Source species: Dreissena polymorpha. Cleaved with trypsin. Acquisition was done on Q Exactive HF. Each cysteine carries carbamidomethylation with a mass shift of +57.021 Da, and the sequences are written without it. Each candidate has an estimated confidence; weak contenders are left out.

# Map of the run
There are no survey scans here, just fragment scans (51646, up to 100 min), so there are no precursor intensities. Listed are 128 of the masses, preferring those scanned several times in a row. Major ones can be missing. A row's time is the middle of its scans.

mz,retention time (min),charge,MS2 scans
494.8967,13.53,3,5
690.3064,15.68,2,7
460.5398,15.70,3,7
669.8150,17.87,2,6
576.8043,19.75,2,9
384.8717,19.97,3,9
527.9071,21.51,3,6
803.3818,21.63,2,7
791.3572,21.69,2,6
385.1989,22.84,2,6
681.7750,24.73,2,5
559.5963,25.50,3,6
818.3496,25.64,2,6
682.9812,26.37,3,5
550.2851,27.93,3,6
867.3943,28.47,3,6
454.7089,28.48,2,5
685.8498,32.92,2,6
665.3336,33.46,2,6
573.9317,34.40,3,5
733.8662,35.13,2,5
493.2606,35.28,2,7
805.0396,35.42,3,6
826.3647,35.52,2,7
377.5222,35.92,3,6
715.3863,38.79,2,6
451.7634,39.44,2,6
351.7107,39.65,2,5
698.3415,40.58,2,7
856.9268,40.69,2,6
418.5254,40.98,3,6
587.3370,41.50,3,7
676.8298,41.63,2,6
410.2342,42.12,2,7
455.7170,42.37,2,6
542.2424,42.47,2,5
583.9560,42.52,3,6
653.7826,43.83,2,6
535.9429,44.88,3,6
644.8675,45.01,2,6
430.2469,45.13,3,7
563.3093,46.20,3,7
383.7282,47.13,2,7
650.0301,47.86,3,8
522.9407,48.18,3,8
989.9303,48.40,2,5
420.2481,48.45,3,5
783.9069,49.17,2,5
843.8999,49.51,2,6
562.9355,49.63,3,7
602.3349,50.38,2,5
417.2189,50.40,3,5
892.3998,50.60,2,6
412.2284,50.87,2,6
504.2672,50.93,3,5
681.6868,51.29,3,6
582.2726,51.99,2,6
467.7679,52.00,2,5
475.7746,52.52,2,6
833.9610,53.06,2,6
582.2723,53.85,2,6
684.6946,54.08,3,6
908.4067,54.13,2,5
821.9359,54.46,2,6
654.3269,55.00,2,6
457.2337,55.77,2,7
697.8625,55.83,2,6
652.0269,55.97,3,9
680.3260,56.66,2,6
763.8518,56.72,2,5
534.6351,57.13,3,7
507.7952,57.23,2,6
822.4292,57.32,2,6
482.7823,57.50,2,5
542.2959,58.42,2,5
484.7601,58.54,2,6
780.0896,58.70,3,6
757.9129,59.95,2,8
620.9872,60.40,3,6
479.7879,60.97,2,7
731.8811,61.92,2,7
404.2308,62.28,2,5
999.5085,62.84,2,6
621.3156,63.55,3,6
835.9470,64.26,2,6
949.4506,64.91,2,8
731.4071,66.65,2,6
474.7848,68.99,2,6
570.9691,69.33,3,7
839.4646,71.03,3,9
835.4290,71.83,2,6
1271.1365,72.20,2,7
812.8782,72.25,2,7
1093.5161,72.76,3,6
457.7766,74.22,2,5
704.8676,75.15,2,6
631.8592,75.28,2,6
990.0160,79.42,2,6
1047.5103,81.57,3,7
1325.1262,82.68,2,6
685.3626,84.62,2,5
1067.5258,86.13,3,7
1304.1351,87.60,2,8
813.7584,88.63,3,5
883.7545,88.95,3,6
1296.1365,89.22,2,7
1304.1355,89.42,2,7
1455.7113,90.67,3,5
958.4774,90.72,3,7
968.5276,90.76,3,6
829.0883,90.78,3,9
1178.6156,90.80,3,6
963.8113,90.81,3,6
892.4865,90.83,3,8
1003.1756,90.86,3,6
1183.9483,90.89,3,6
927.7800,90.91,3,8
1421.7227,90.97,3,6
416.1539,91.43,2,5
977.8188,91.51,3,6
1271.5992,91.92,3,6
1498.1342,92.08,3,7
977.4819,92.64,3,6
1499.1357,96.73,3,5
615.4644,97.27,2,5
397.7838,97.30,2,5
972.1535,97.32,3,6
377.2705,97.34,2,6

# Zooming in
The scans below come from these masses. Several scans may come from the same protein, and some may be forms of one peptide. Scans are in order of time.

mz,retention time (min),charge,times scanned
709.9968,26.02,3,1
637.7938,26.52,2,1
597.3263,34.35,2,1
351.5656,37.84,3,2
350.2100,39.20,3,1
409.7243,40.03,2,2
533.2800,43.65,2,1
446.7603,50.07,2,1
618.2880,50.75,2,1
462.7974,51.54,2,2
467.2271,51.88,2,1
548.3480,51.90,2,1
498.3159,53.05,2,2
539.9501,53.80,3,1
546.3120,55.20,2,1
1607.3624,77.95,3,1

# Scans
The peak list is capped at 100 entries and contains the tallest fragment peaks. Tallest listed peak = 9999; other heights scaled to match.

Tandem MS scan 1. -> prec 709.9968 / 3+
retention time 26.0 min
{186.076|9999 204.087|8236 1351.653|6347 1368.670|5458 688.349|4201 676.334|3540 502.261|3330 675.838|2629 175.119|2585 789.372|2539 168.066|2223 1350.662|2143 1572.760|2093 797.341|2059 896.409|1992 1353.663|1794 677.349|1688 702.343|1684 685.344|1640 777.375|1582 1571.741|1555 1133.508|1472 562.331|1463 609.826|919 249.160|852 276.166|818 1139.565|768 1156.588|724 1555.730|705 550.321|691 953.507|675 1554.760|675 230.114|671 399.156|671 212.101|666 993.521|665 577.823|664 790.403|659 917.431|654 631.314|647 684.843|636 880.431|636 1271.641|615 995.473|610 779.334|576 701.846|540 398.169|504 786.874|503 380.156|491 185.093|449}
Possible sequences:
1. ATEHETQVVSEQSAEPETR, probability 99%
From: RIIa domain-containing protein (DPMN_074189, A0A9D3YI53)
What each peak is:
| m/z | ion |
|---|---|
| 175.12 | y1 |
| 276.17 | y2 |
| 502.26 | y4 |
| 702.34 | y6 |
| 789.37 | y7 |
| 917.43 | y8 |
| 1133.51 | y10 |
| 797.34 | b7 |
| 896.41 | b8 |
| 995.47 | b9 |
| 779.33 | b7-H2O |

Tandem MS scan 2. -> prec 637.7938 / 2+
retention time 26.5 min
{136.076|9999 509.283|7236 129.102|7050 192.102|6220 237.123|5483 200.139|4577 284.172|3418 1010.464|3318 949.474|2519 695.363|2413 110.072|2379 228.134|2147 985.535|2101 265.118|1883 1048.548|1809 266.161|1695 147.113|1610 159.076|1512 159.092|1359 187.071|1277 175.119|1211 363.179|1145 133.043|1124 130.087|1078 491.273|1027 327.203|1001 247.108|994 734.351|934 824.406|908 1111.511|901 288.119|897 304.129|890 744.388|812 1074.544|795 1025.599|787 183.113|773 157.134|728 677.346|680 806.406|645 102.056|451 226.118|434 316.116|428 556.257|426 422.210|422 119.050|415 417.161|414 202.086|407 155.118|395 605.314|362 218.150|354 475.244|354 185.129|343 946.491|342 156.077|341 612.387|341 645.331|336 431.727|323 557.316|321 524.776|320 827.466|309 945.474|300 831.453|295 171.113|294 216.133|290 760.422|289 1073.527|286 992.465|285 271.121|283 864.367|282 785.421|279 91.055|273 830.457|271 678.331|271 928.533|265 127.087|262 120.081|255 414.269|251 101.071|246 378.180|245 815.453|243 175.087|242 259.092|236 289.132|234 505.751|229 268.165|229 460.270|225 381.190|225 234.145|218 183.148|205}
Possible sequences:
1. YTGEEWPQHK, probability 99%
From: Glutathione S-transferase (DPMN_004073, A0A9D4MPN1)
What each peak is:
| m/z | ion |
|---|---|
| 147.11 | y1 |
| 284.17 | y2 |
| 509.28 | y4 |
| 695.36 | y5 |
| 824.41 | y6 |
| 1010.46 | y8 |
| 1111.51 | y9 |
| 556.26 | y9²⁺ |
| 265.12 | b2 |
| 129.10 | y1-H2O |
| 130.09 | y1-NH3 |
| 266.16 | y2-H2O |
| 491.27 | y4-H2O |
| 678.33 | y5-NH3 |
| 992.47 | y8-H2O |
| 247.11 | b2-H2O |
| 304.13 | b3-H2O |
| 237.12 | a2 |
| 159.08 | int(TG) |
| 187.07 | int(GE) |
| 226.12 | int(PQ) |
| 259.09 | int(EE) |
| 288.12 | int(TGE) |
| 316.12 | int(GEE) |
| 363.18 | int(PQH) |
| 417.16 | int(TGEE) |
| 101.07 | Q immonium |
| 102.06 | E immonium |
| 110.07 | H immonium |
| 136.08 | Y immonium |
| 159.09 | W immonium |

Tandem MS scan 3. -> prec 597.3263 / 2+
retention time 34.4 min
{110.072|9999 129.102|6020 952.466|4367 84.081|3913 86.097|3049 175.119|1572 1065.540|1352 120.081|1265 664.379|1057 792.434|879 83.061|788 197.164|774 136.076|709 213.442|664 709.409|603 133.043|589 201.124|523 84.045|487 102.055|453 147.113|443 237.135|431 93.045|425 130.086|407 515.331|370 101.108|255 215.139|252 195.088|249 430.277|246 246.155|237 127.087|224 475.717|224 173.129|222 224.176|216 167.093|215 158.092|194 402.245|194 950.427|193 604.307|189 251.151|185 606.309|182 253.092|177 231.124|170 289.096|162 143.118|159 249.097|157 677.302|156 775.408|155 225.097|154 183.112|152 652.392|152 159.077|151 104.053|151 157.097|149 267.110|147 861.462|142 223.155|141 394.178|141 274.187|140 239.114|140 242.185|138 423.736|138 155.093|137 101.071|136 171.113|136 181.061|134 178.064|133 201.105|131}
Possible sequences:
1. KICQSFAIAR, probability 99%
From: a variant or close relative of Glutathione S-transferase (DPMN_004073, A0A9D4MPN1)
What each peak is:
| m/z | ion |
|---|---|
| 175.12 | y1 |
| 246.16 | y2 |
| 430.28 | y4 |
| 664.38 | y6 |
| 792.43 | y7 |
| 952.47 | y8 |
| 1065.54 | y9 |
| 242.19 | b2 |
| 158.09 | y1-NH3 |
| 775.41 | y7-NH3 |
| 224.18 | b2-H2O |
| 101.11 | a1 |
| 84.05 | Q-NH3 immonium |
| 84.08 | K-NH3 immonium |
| 86.10 | L/I immonium |
| 101.07 | Q immonium |
| 120.08 | F immonium |
| 133.04 | C(cam) immonium |

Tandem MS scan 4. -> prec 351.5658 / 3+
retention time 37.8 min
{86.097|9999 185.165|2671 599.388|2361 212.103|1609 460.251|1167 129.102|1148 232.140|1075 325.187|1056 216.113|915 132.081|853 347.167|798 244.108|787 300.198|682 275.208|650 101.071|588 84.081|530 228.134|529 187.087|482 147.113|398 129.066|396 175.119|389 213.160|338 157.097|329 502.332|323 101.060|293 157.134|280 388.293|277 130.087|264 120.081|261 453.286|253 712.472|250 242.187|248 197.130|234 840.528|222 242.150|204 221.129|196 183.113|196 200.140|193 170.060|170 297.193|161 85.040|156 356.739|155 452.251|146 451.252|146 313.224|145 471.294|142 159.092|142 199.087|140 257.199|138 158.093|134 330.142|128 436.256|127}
Possible sequences:
1. LVGALPNIKK, probability 99%
From: Glutathione S-transferase (DPMN_004073, A0A9D4MPN1)
What each peak is:
| m/z | ion |
|---|---|
| 147.11 | y1 |
| 275.21 | y2 |
| 388.29 | y3 |
| 502.33 | y4 |
| 599.39 | y5 |
| 300.20 | y5²⁺ |
| 712.47 | y6 |
| 356.74 | y6²⁺ |
| 840.53 | y8 |
| 213.16 | b2 |
| 129.10 | y1-H2O |
| 130.09 | y1-NH3 |
| 257.20 | y2-H2O |
| 185.17 | a2 |
| 242.19 | a3 |
| 101.07 | int(GA-CO) |
| 129.07 | int(GA) |
| 157.10 | int(VG) |
| 200.14 | int(NI-CO) |
| 212.10 | int(PN) |
| 228.13 | int(NI) |
| 242.15 | int(GAL) |
| 325.19 | int(LPN) |
| 453.29 | int(PNIK) |
| 84.08 | K-NH3 immonium |
| 86.10 | L/I immonium |

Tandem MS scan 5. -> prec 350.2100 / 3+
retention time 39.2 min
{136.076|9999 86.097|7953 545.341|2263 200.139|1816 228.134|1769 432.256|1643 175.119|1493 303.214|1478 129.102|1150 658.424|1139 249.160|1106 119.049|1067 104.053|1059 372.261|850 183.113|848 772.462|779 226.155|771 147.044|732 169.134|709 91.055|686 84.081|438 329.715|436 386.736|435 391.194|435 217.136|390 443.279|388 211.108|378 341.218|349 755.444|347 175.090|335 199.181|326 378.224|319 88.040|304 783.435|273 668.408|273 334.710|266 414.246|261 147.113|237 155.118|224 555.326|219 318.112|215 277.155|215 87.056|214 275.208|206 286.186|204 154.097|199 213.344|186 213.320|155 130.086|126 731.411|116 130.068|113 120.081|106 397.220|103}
Possible sequences:
1. YLNLIEKR, probability 99%
From: Glutathione S-transferase (DPMN_004073, A0A9D4MPN1)
What each peak is:
| m/z | ion |
|---|---|
| 175.12 | y1 |
| 303.21 | y2 |
| 432.26 | y3 |
| 545.34 | y4 |
| 658.42 | y5 |
| 329.72 | y5²⁺ |
| 772.46 | y6 |
| 386.74 | y6²⁺ |
| 443.28 | y7²⁺ |
| 277.16 | b2 |
| 391.19 | b3 |
| 286.19 | y2-NH3 |
| 414.25 | y3-H2O |
| 755.44 | y6-NH3 |
| 378.22 | y6-NH3²⁺ |
| 249.16 | a2 |
| 200.14 | int(LN-CO) |
| 228.13 | int(LN) |
| 341.22 | int(LNL) |
| 84.08 | K-NH3 immonium |
| 86.10 | L/I immonium |
| 87.06 | N immonium |
| 136.08 | Y immonium |

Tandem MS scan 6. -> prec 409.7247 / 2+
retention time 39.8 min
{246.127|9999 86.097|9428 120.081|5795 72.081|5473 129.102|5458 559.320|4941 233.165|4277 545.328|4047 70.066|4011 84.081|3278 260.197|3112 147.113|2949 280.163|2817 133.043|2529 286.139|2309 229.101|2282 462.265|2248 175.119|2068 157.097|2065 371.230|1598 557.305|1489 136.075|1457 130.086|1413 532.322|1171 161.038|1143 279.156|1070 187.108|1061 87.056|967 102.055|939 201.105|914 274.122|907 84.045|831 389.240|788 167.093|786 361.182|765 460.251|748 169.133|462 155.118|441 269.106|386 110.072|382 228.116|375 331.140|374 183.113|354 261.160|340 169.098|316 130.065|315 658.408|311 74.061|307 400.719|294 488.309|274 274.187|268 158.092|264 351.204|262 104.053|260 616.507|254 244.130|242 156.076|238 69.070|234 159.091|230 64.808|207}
Possible sequences:
1. CIGVELK, probability 99%
From: Fumarylacetoacetase-like C-terminal domain-containing protein (DPMN_010756, A0A9D4MZA8)
What each peak is:
| m/z | ion |
|---|---|
| 147.11 | y1 |
| 260.20 | y2 |
| 389.24 | y3 |
| 488.31 | y4 |
| 545.33 | y5 |
| 658.41 | y6 |
| 274.12 | b2 |
| 331.14 | b3 |
| 129.10 | y1-H2O |
| 130.09 | y1-NH3 |
| 371.23 | y3-H2O |
| 133.04 | a1 |
| 246.13 | a2 |
| 400.72 | prec-H2O²⁺ |
| 157.10 | int(GV) |
| 286.14 | int(GVE) |
| 72.08 | V immonium |
| 84.05 | E-H2O immonium |
| 84.08 | K-NH3 immonium |
| 86.10 | L/I immonium |
| 102.06 | E immonium |

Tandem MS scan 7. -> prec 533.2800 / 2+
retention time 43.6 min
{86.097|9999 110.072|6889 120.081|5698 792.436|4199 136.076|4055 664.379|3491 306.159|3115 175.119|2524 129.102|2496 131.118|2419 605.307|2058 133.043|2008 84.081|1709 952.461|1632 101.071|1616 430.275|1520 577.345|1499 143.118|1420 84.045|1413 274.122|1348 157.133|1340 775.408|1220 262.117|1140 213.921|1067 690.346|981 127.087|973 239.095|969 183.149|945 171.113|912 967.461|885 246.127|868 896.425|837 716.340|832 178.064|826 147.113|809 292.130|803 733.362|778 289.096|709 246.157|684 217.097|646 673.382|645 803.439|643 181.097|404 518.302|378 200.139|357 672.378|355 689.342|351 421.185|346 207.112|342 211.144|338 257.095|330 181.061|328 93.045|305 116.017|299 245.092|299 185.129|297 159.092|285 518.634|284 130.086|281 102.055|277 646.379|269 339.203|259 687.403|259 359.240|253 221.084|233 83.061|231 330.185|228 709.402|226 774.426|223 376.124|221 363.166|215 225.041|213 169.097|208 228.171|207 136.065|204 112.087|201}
Against scan 3, the neutral mass is about 128.09 Da lighter. The peaks in common include that scan's y1, y2, y4, y6, y7 and y8.
Possible sequences:
1. ICQSFAIAR, probability 99%
From: a variant or close relative of Glutathione S-transferase (DPMN_004073, A0A9D4MPN1)
What each peak is:
| m/z | ion |
|---|---|
| 175.12 | y1 |
| 246.16 | y2 |
| 359.24 | y3 |
| 430.28 | y4 |
| 577.35 | y5 |
| 664.38 | y6 |
| 792.44 | y7 |
| 952.46 | y8 |
| 274.12 | b2 |
| 774.43 | y7-H2O |
| 775.41 | y7-NH3 |
| 246.13 | a2 |
| 363.17 | int(QSF) |
| 84.05 | Q-NH3 immonium |
| 86.10 | L/I immonium |
| 101.07 | Q immonium |
| 112.09 | R-NH3 immonium |
| 120.08 | F immonium |
| 133.04 | C(cam) immonium |
Likely interfering peptide: VAYQAIDMR (2+, m/z 533.77): b2 171.11, y2 306.16, y3 421.19, y5 605.31, y6 733.36, y7 896.43, y8 967.46

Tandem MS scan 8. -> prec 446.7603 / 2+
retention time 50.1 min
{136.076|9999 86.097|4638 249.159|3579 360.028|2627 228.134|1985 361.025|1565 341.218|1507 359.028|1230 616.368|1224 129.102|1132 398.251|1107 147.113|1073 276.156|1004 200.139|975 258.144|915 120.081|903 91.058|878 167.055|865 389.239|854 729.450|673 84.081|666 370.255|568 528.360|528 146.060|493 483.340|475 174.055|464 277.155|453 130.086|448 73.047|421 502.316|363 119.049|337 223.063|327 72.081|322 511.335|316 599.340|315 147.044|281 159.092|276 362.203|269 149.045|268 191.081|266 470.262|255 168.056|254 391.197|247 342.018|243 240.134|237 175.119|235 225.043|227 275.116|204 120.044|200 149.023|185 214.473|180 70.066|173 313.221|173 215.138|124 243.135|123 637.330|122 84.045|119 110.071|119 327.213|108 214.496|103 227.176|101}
Against scan 5, this peptide measures about 156.10 Da lighter. Recurring here: that scan's b2 and b3. Shifted by that mass: that scan's y2 to 147.11 (y1 here), y3 to 276.16 (y2 here), y4 to 389.24 (y3 here), y6 to 616.37 (y5 here).
Possible sequences:
1. YLNLIEK, probability 99%
From: Glutathione S-transferase (DPMN_004073, A0A9D4MPN1)
What each peak is:
| m/z | ion |
|---|---|
| 147.11 | y1 |
| 276.16 | y2 |
| 389.24 | y3 |
| 616.37 | y5 |
| 729.45 | y6 |
| 277.16 | b2 |
| 391.20 | b3 |
| 129.10 | y1-H2O |
| 130.09 | y1-NH3 |
| 258.14 | y2-H2O |
| 599.34 | y5-NH3 |
| 249.16 | a2 |
| 200.14 | int(LN-CO) |
| 215.14 | int(IE-CO) |
| 227.18 | int(LI) |
| 228.13 | int(LN) |
| 243.14 | int(IE) |
| 341.22 | int(LNL) |
| 470.26 | int(NLIE) |
| 84.05 | E-H2O immonium |
| 84.08 | K-NH3 immonium |
| 86.10 | L/I immonium |
| 136.08 | Y immonium |

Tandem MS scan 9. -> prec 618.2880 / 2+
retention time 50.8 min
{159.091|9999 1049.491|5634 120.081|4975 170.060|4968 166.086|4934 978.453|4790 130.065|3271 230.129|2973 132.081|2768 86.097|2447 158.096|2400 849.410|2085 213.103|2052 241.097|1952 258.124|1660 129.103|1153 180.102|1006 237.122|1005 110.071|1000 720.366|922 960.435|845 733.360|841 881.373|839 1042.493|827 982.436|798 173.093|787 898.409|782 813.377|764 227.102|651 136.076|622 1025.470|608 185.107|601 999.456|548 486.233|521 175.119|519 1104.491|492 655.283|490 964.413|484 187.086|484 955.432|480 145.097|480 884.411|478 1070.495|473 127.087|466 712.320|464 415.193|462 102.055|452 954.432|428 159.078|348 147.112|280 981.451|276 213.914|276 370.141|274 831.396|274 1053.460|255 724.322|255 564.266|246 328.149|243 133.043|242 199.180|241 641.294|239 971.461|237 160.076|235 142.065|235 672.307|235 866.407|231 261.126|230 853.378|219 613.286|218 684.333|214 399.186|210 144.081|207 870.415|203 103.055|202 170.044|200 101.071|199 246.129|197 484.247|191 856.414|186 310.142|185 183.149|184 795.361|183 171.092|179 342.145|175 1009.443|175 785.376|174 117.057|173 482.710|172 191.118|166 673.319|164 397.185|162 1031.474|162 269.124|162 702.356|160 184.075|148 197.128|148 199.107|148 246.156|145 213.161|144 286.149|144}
Possible sequences:
1. WAEERPETAF, probability 99%
From: Glutathione S-transferase (DPMN_004073, A0A9D4MPN1)
What each peak is:
| m/z | ion |
|---|---|
| 166.09 | y1 |
| 237.12 | y2 |
| 564.27 | y5 |
| 720.37 | y6 |
| 849.41 | y7 |
| 978.45 | y8 |
| 1049.49 | y9 |
| 258.12 | b2 |
| 672.31 | b5 |
| 898.41 | b7 |
| 999.46 | b8 |
| 1070.50 | b9 |
| 702.36 | y6-H2O |
| 831.40 | y7-H2O |
| 960.44 | y8-H2O |
| 1031.47 | y9-H2O |
| 655.28 | b5-NH3 |
| 328.15 | b5-NH3²⁺ |
| 881.37 | b7-NH3 |
| 981.45 | b8-H2O |
| 982.44 | b8-NH3 |
| 1053.46 | b9-NH3 |
| 230.13 | a2 |
| 870.42 | a7 |
| 971.46 | a8 |
| 1042.49 | a9 |
| 145.10 | int(TA-CO) |
| 173.09 | int(TA) |
| 199.11 | int(PE-CO) |
| 227.10 | int(PE) |
| 286.15 | int(ER) |
| 397.19 | int(EER-H2O) |
| 399.19 | int(PETA) |
| 415.19 | int(EER) |
| 486.23 | int(AEER) |
| 102.06 | E immonium |
| 120.08 | F immonium |
| 159.09 | W immonium |

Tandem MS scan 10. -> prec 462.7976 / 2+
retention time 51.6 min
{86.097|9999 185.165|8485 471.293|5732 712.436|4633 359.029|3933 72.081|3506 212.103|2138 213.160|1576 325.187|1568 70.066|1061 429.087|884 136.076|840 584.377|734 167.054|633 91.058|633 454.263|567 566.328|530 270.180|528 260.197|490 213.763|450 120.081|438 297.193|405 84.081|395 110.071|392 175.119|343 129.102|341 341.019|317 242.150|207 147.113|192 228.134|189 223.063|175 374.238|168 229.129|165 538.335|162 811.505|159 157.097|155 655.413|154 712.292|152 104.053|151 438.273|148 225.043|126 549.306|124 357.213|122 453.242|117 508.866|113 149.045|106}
Compared with scan 4, this peptide measures about 128.09 Da lighter. Recurring here: that scan's b2 and y1. Shifted by that mass: scan 4's y3 to 260.20 (y2 here), y4 to 374.24 (y3 here), y5 to 471.29 (y4 here), y6 to 584.38 (y5 here), y8 to 712.44 (y7 here).
Possible sequences:
1. LVGALPNIK, probability 99%
From: Glutathione S-transferase (DPMN_004073, A0A9D4MPN1)
What each peak is:
| m/z | ion |
|---|---|
| 147.11 | y1 |
| 260.20 | y2 |
| 374.24 | y3 |
| 471.29 | y4 |
| 584.38 | y5 |
| 655.41 | y6 |
| 712.44 | y7 |
| 811.51 | y8 |
| 213.16 | b2 |
| 270.18 | b3 |
| 129.10 | y1-H2O |
| 357.21 | y3-NH3 |
| 454.26 | y4-NH3 |
| 185.17 | a2 |
| 157.10 | int(VG) |
| 212.10 | int(PN) |
| 228.13 | int(NI) |
| 242.15 | int(GAL) |
| 325.19 | int(LPN) |
| 438.27 | int(LPNI) |
| 70.07 | P immonium |
| 72.08 | V immonium |
| 84.08 | K-NH3 immonium |
| 86.10 | L/I immonium |

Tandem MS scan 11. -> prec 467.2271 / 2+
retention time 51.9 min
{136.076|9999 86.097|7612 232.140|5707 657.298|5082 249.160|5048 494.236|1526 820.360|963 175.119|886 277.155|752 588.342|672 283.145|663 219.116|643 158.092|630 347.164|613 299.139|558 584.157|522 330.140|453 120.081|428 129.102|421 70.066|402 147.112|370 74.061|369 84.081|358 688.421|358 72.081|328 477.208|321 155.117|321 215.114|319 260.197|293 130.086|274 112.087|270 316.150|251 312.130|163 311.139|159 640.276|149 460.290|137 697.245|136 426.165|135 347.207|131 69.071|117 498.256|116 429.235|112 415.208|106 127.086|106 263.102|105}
Possible sequences:
1. LYYFDGR, probability 99%
From: Glutathione S-transferase (DPMN_004073, A0A9D4MPN1)
What each peak is:
| m/z | ion |
|---|---|
| 175.12 | y1 |
| 232.14 | y2 |
| 347.16 | y3 |
| 494.24 | y4 |
| 657.30 | y5 |
| 820.36 | y6 |
| 277.16 | b2 |
| 158.09 | y1-NH3 |
| 215.11 | y2-NH3 |
| 330.14 | y3-NH3 |
| 477.21 | y4-NH3 |
| 640.28 | y5-NH3 |
| 249.16 | a2 |
| 263.10 | int(FD) |
| 283.15 | int(YF-CO) |
| 311.14 | int(YF) |
| 426.17 | int(YFD) |
| 86.10 | L/I immonium |
| 112.09 | R-NH3 immonium |
| 120.08 | F immonium |
| 136.08 | Y immonium |

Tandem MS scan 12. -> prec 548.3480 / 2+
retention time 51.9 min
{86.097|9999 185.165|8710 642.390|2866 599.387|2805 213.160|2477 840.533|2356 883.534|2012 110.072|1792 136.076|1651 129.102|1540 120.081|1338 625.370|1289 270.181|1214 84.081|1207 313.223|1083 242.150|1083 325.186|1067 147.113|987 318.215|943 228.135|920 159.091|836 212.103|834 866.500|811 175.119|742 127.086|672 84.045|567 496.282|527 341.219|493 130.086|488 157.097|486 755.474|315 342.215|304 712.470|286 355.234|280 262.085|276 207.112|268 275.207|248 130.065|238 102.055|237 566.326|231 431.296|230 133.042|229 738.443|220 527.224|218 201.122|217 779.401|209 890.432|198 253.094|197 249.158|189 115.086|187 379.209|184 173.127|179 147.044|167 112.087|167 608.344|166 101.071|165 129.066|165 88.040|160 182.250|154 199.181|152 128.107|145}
Compared with scan 4, the neutral mass is about 43.01 Da heavier. Recurring here: scan 4's b2 and y1. Shifted by that mass: scan 4's y2 to 318.22, y3 to 431.30, y5 to 642.39, y6 to 755.47, y8 to 883.53.
Possible sequences:
1. LVGALPNIK(+43.01)K, probability 90%
From: Glutathione S-transferase (DPMN_004073, A0A9D4MPN1)
What each peak is:
| m/z | ion |
|---|---|
| 147.11 | y1 |
| 318.22 | y2 |
| 431.30 | y3 |
| 642.39 | y5 |
| 755.47 | y6 |
| 883.53 | y8 |
| 213.16 | b2 |
| 270.18 | b3 |
| 341.22 | b4 |
| 129.10 | y1-H2O |
| 130.09 | y1-NH3 |
| 625.37 | y5-NH3 |
| 738.44 | y6-NH3 |
| 866.50 | y8-NH3 |
| 185.17 | a2 |
| 313.22 | a4 |
| 101.07 | int(GA-CO) |
| 129.07 | int(GA) |
| 157.10 | int(VG) |
| 212.10 | int(PN) |
| 228.14 | int(NI) |
| 242.15 | int(GAL) |
| 325.19 | int(LPN) |
| 84.08 | K-NH3 immonium |
| 86.10 | L/I immonium |

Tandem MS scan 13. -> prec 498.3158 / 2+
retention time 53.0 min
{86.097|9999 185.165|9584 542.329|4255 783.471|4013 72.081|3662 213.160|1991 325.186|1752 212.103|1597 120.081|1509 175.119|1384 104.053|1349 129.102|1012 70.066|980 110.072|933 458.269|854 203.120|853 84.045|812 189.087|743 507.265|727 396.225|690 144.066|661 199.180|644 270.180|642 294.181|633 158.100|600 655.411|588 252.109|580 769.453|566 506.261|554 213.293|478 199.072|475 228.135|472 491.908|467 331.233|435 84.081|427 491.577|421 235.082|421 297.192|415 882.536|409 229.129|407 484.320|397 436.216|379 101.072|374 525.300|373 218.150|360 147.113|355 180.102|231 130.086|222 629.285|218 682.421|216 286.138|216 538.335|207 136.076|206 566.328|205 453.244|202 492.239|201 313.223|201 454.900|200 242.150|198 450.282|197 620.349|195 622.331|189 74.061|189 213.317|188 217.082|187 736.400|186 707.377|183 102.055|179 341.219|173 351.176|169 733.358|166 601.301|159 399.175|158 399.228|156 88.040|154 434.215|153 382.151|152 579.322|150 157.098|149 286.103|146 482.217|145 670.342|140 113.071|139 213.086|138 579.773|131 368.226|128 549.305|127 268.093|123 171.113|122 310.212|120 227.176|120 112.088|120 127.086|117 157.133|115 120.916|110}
Possible sequences:
1. LVGALPNIAK, probability 99%
From: a variant or close relative of Glutathione S-transferase (DPMN_004073, A0A9D4MPN1)
What each peak is:
| m/z | ion |
|---|---|
| 147.11 | y1 |
| 218.15 | y2 |
| 331.23 | y3 |
| 542.33 | y5 |
| 655.41 | y6 |
| 783.47 | y8 |
| 882.54 | y9 |
| 213.16 | b2 |
| 270.18 | b3 |
| 341.22 | b4 |
| 129.10 | y1-H2O |
| 130.09 | y1-NH3 |
| 313.22 | y3-H2O |
| 525.30 | y5-NH3 |
| 185.17 | a2 |
| 157.10 | int(VG) |
| 212.10 | int(PN) |
| 228.14 | int(NI) |
| 242.15 | int(GAL) |
| 325.19 | int(LPN) |
| 396.23 | int(ALPN) |
| 70.07 | P immonium |
| 72.08 | V immonium |
| 84.08 | K-NH3 immonium |
| 86.10 | L/I immonium |

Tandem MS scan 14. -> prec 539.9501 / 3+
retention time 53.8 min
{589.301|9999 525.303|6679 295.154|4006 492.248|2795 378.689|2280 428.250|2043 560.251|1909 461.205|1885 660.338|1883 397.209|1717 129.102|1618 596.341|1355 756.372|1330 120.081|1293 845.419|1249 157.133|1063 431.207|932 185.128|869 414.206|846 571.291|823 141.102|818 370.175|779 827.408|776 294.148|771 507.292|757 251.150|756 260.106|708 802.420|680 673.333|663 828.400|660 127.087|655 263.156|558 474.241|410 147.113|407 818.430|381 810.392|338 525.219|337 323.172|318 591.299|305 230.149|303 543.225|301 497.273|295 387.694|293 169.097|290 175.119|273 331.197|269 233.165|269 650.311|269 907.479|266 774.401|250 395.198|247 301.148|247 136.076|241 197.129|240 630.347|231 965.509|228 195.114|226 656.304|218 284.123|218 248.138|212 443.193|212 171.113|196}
Possible sequences: unknown

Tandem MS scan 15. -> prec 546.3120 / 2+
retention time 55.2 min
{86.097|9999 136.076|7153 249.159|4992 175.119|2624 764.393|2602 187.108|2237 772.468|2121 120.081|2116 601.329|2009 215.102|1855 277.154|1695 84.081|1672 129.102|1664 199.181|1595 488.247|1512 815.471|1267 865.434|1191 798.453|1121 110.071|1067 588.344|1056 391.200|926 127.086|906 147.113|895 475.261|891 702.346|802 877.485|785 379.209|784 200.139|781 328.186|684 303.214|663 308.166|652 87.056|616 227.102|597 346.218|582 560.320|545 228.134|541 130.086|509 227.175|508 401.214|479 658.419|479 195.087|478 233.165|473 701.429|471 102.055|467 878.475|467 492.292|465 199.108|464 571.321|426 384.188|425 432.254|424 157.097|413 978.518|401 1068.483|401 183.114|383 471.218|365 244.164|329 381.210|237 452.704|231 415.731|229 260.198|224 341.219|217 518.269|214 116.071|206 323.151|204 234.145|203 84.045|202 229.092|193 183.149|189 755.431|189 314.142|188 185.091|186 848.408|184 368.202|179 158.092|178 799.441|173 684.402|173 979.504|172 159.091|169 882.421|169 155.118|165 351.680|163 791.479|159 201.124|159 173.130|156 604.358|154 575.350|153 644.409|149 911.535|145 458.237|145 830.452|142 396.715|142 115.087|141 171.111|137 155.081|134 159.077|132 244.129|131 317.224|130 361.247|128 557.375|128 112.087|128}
Compared with scan 5, this peptide measures about 43.00 Da heavier. Shared peaks include scan 5's b2, b3 and y1. Shifted by that mass: that scan's y2 to 346.22, y3 to 475.26, y4 to 588.34, y5 to 701.43, y6 to 815.47.
Possible sequences:
1. YLNLIEK(+43.01)R, probability 90%
From: Glutathione S-transferase (DPMN_004073, A0A9D4MPN1)
What each peak is:
| m/z | ion |
|---|---|
| 175.12 | y1 |
| 346.22 | y2 |
| 475.26 | y3 |
| 588.34 | y4 |
| 701.43 | y5 |
| 815.47 | y6 |
| 277.15 | b2 |
| 391.20 | b3 |
| 158.09 | y1-NH3 |
| 458.24 | y3-NH3 |
| 571.32 | y4-NH3 |
| 684.40 | y5-NH3 |
| 911.54 | y7-NH3 |
| 249.16 | a2 |
| 199.18 | int(LI-CO) |
| 200.14 | int(LN-CO) |
| 227.18 | int(LI) |
| 228.13 | int(LN) |
| 341.22 | int(LNL) |
| 84.05 | E-H2O immonium |
| 86.10 | L/I immonium |
| 87.06 | N immonium |
| 102.06 | E immonium |
| 112.09 | R-NH3 immonium |
| 136.08 | Y immonium |

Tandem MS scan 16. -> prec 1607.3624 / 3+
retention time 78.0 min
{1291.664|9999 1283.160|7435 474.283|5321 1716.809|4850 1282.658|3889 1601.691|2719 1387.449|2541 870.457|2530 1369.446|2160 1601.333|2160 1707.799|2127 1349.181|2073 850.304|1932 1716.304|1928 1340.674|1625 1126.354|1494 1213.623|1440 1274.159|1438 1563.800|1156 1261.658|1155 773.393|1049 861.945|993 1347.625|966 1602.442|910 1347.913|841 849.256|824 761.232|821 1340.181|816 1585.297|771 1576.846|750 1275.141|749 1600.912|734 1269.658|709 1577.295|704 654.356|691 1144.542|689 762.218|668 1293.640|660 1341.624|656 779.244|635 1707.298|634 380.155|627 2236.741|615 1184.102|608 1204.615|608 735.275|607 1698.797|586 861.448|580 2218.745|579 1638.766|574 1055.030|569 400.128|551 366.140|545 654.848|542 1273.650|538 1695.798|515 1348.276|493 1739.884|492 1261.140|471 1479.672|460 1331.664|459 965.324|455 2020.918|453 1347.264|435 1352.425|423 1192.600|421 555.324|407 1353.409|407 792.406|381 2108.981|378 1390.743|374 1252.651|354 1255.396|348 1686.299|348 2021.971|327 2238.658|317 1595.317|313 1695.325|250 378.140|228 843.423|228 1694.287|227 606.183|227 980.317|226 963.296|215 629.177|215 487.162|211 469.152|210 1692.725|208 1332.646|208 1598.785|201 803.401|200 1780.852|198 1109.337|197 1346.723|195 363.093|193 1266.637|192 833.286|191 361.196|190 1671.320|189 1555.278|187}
Possible sequences: not identified

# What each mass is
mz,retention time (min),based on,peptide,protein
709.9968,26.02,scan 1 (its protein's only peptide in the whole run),ATEHETQVVSEQSAEPETR,RIIa domain-containing protein (A0A9D3YI53) (rests on one peptide)
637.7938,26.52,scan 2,YTGEEWPQHK,Glutathione S-transferase (A0A9D4MPN1)
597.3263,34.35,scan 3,KICQSFAIAR,a variant or close relative of Glutathione S-transferase (A0A9D4MPN1)
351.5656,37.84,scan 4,LVGALPNIKK,Glutathione S-transferase (A0A9D4MPN1)
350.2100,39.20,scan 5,YLNLIEKR,Glutathione S-transferase (A0A9D4MPN1)
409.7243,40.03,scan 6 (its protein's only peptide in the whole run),CIGVELK,Fumarylacetoacetase-like C-terminal domain-containing protein (A0A9D4MZA8) (rests on one peptide)
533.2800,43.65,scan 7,ICQSFAIAR,a variant or close relative of Glutathione S-transferase (A0A9D4MPN1)
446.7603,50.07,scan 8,YLNLIEK,Glutathione S-transferase (A0A9D4MPN1)
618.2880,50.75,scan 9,WAEERPETAF,Glutathione S-transferase (A0A9D4MPN1)
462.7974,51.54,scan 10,LVGALPNIK,Glutathione S-transferase (A0A9D4MPN1)
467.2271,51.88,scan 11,LYYFDGR,Glutathione S-transferase (A0A9D4MPN1)
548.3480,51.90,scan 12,LVGALPNIK(+43.01)K,Glutathione S-transferase (A0A9D4MPN1)
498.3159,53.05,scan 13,LVGALPNIAK,a variant or close relative of Glutathione S-transferase (A0A9D4MPN1)
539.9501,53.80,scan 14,unlabelled,-
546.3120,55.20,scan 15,YLNLIEK(+43.01)R,Glutathione S-transferase (A0A9D4MPN1)
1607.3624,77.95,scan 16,unlabelled,-

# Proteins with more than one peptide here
- Scans 2, 3, 4, 5, 7, 8, 9, 10, 11, 12, 13 and 15: 10 peptides of Glutathione S-transferase (DPMN_004073, A0A9D4MPN1) or of its close relatives.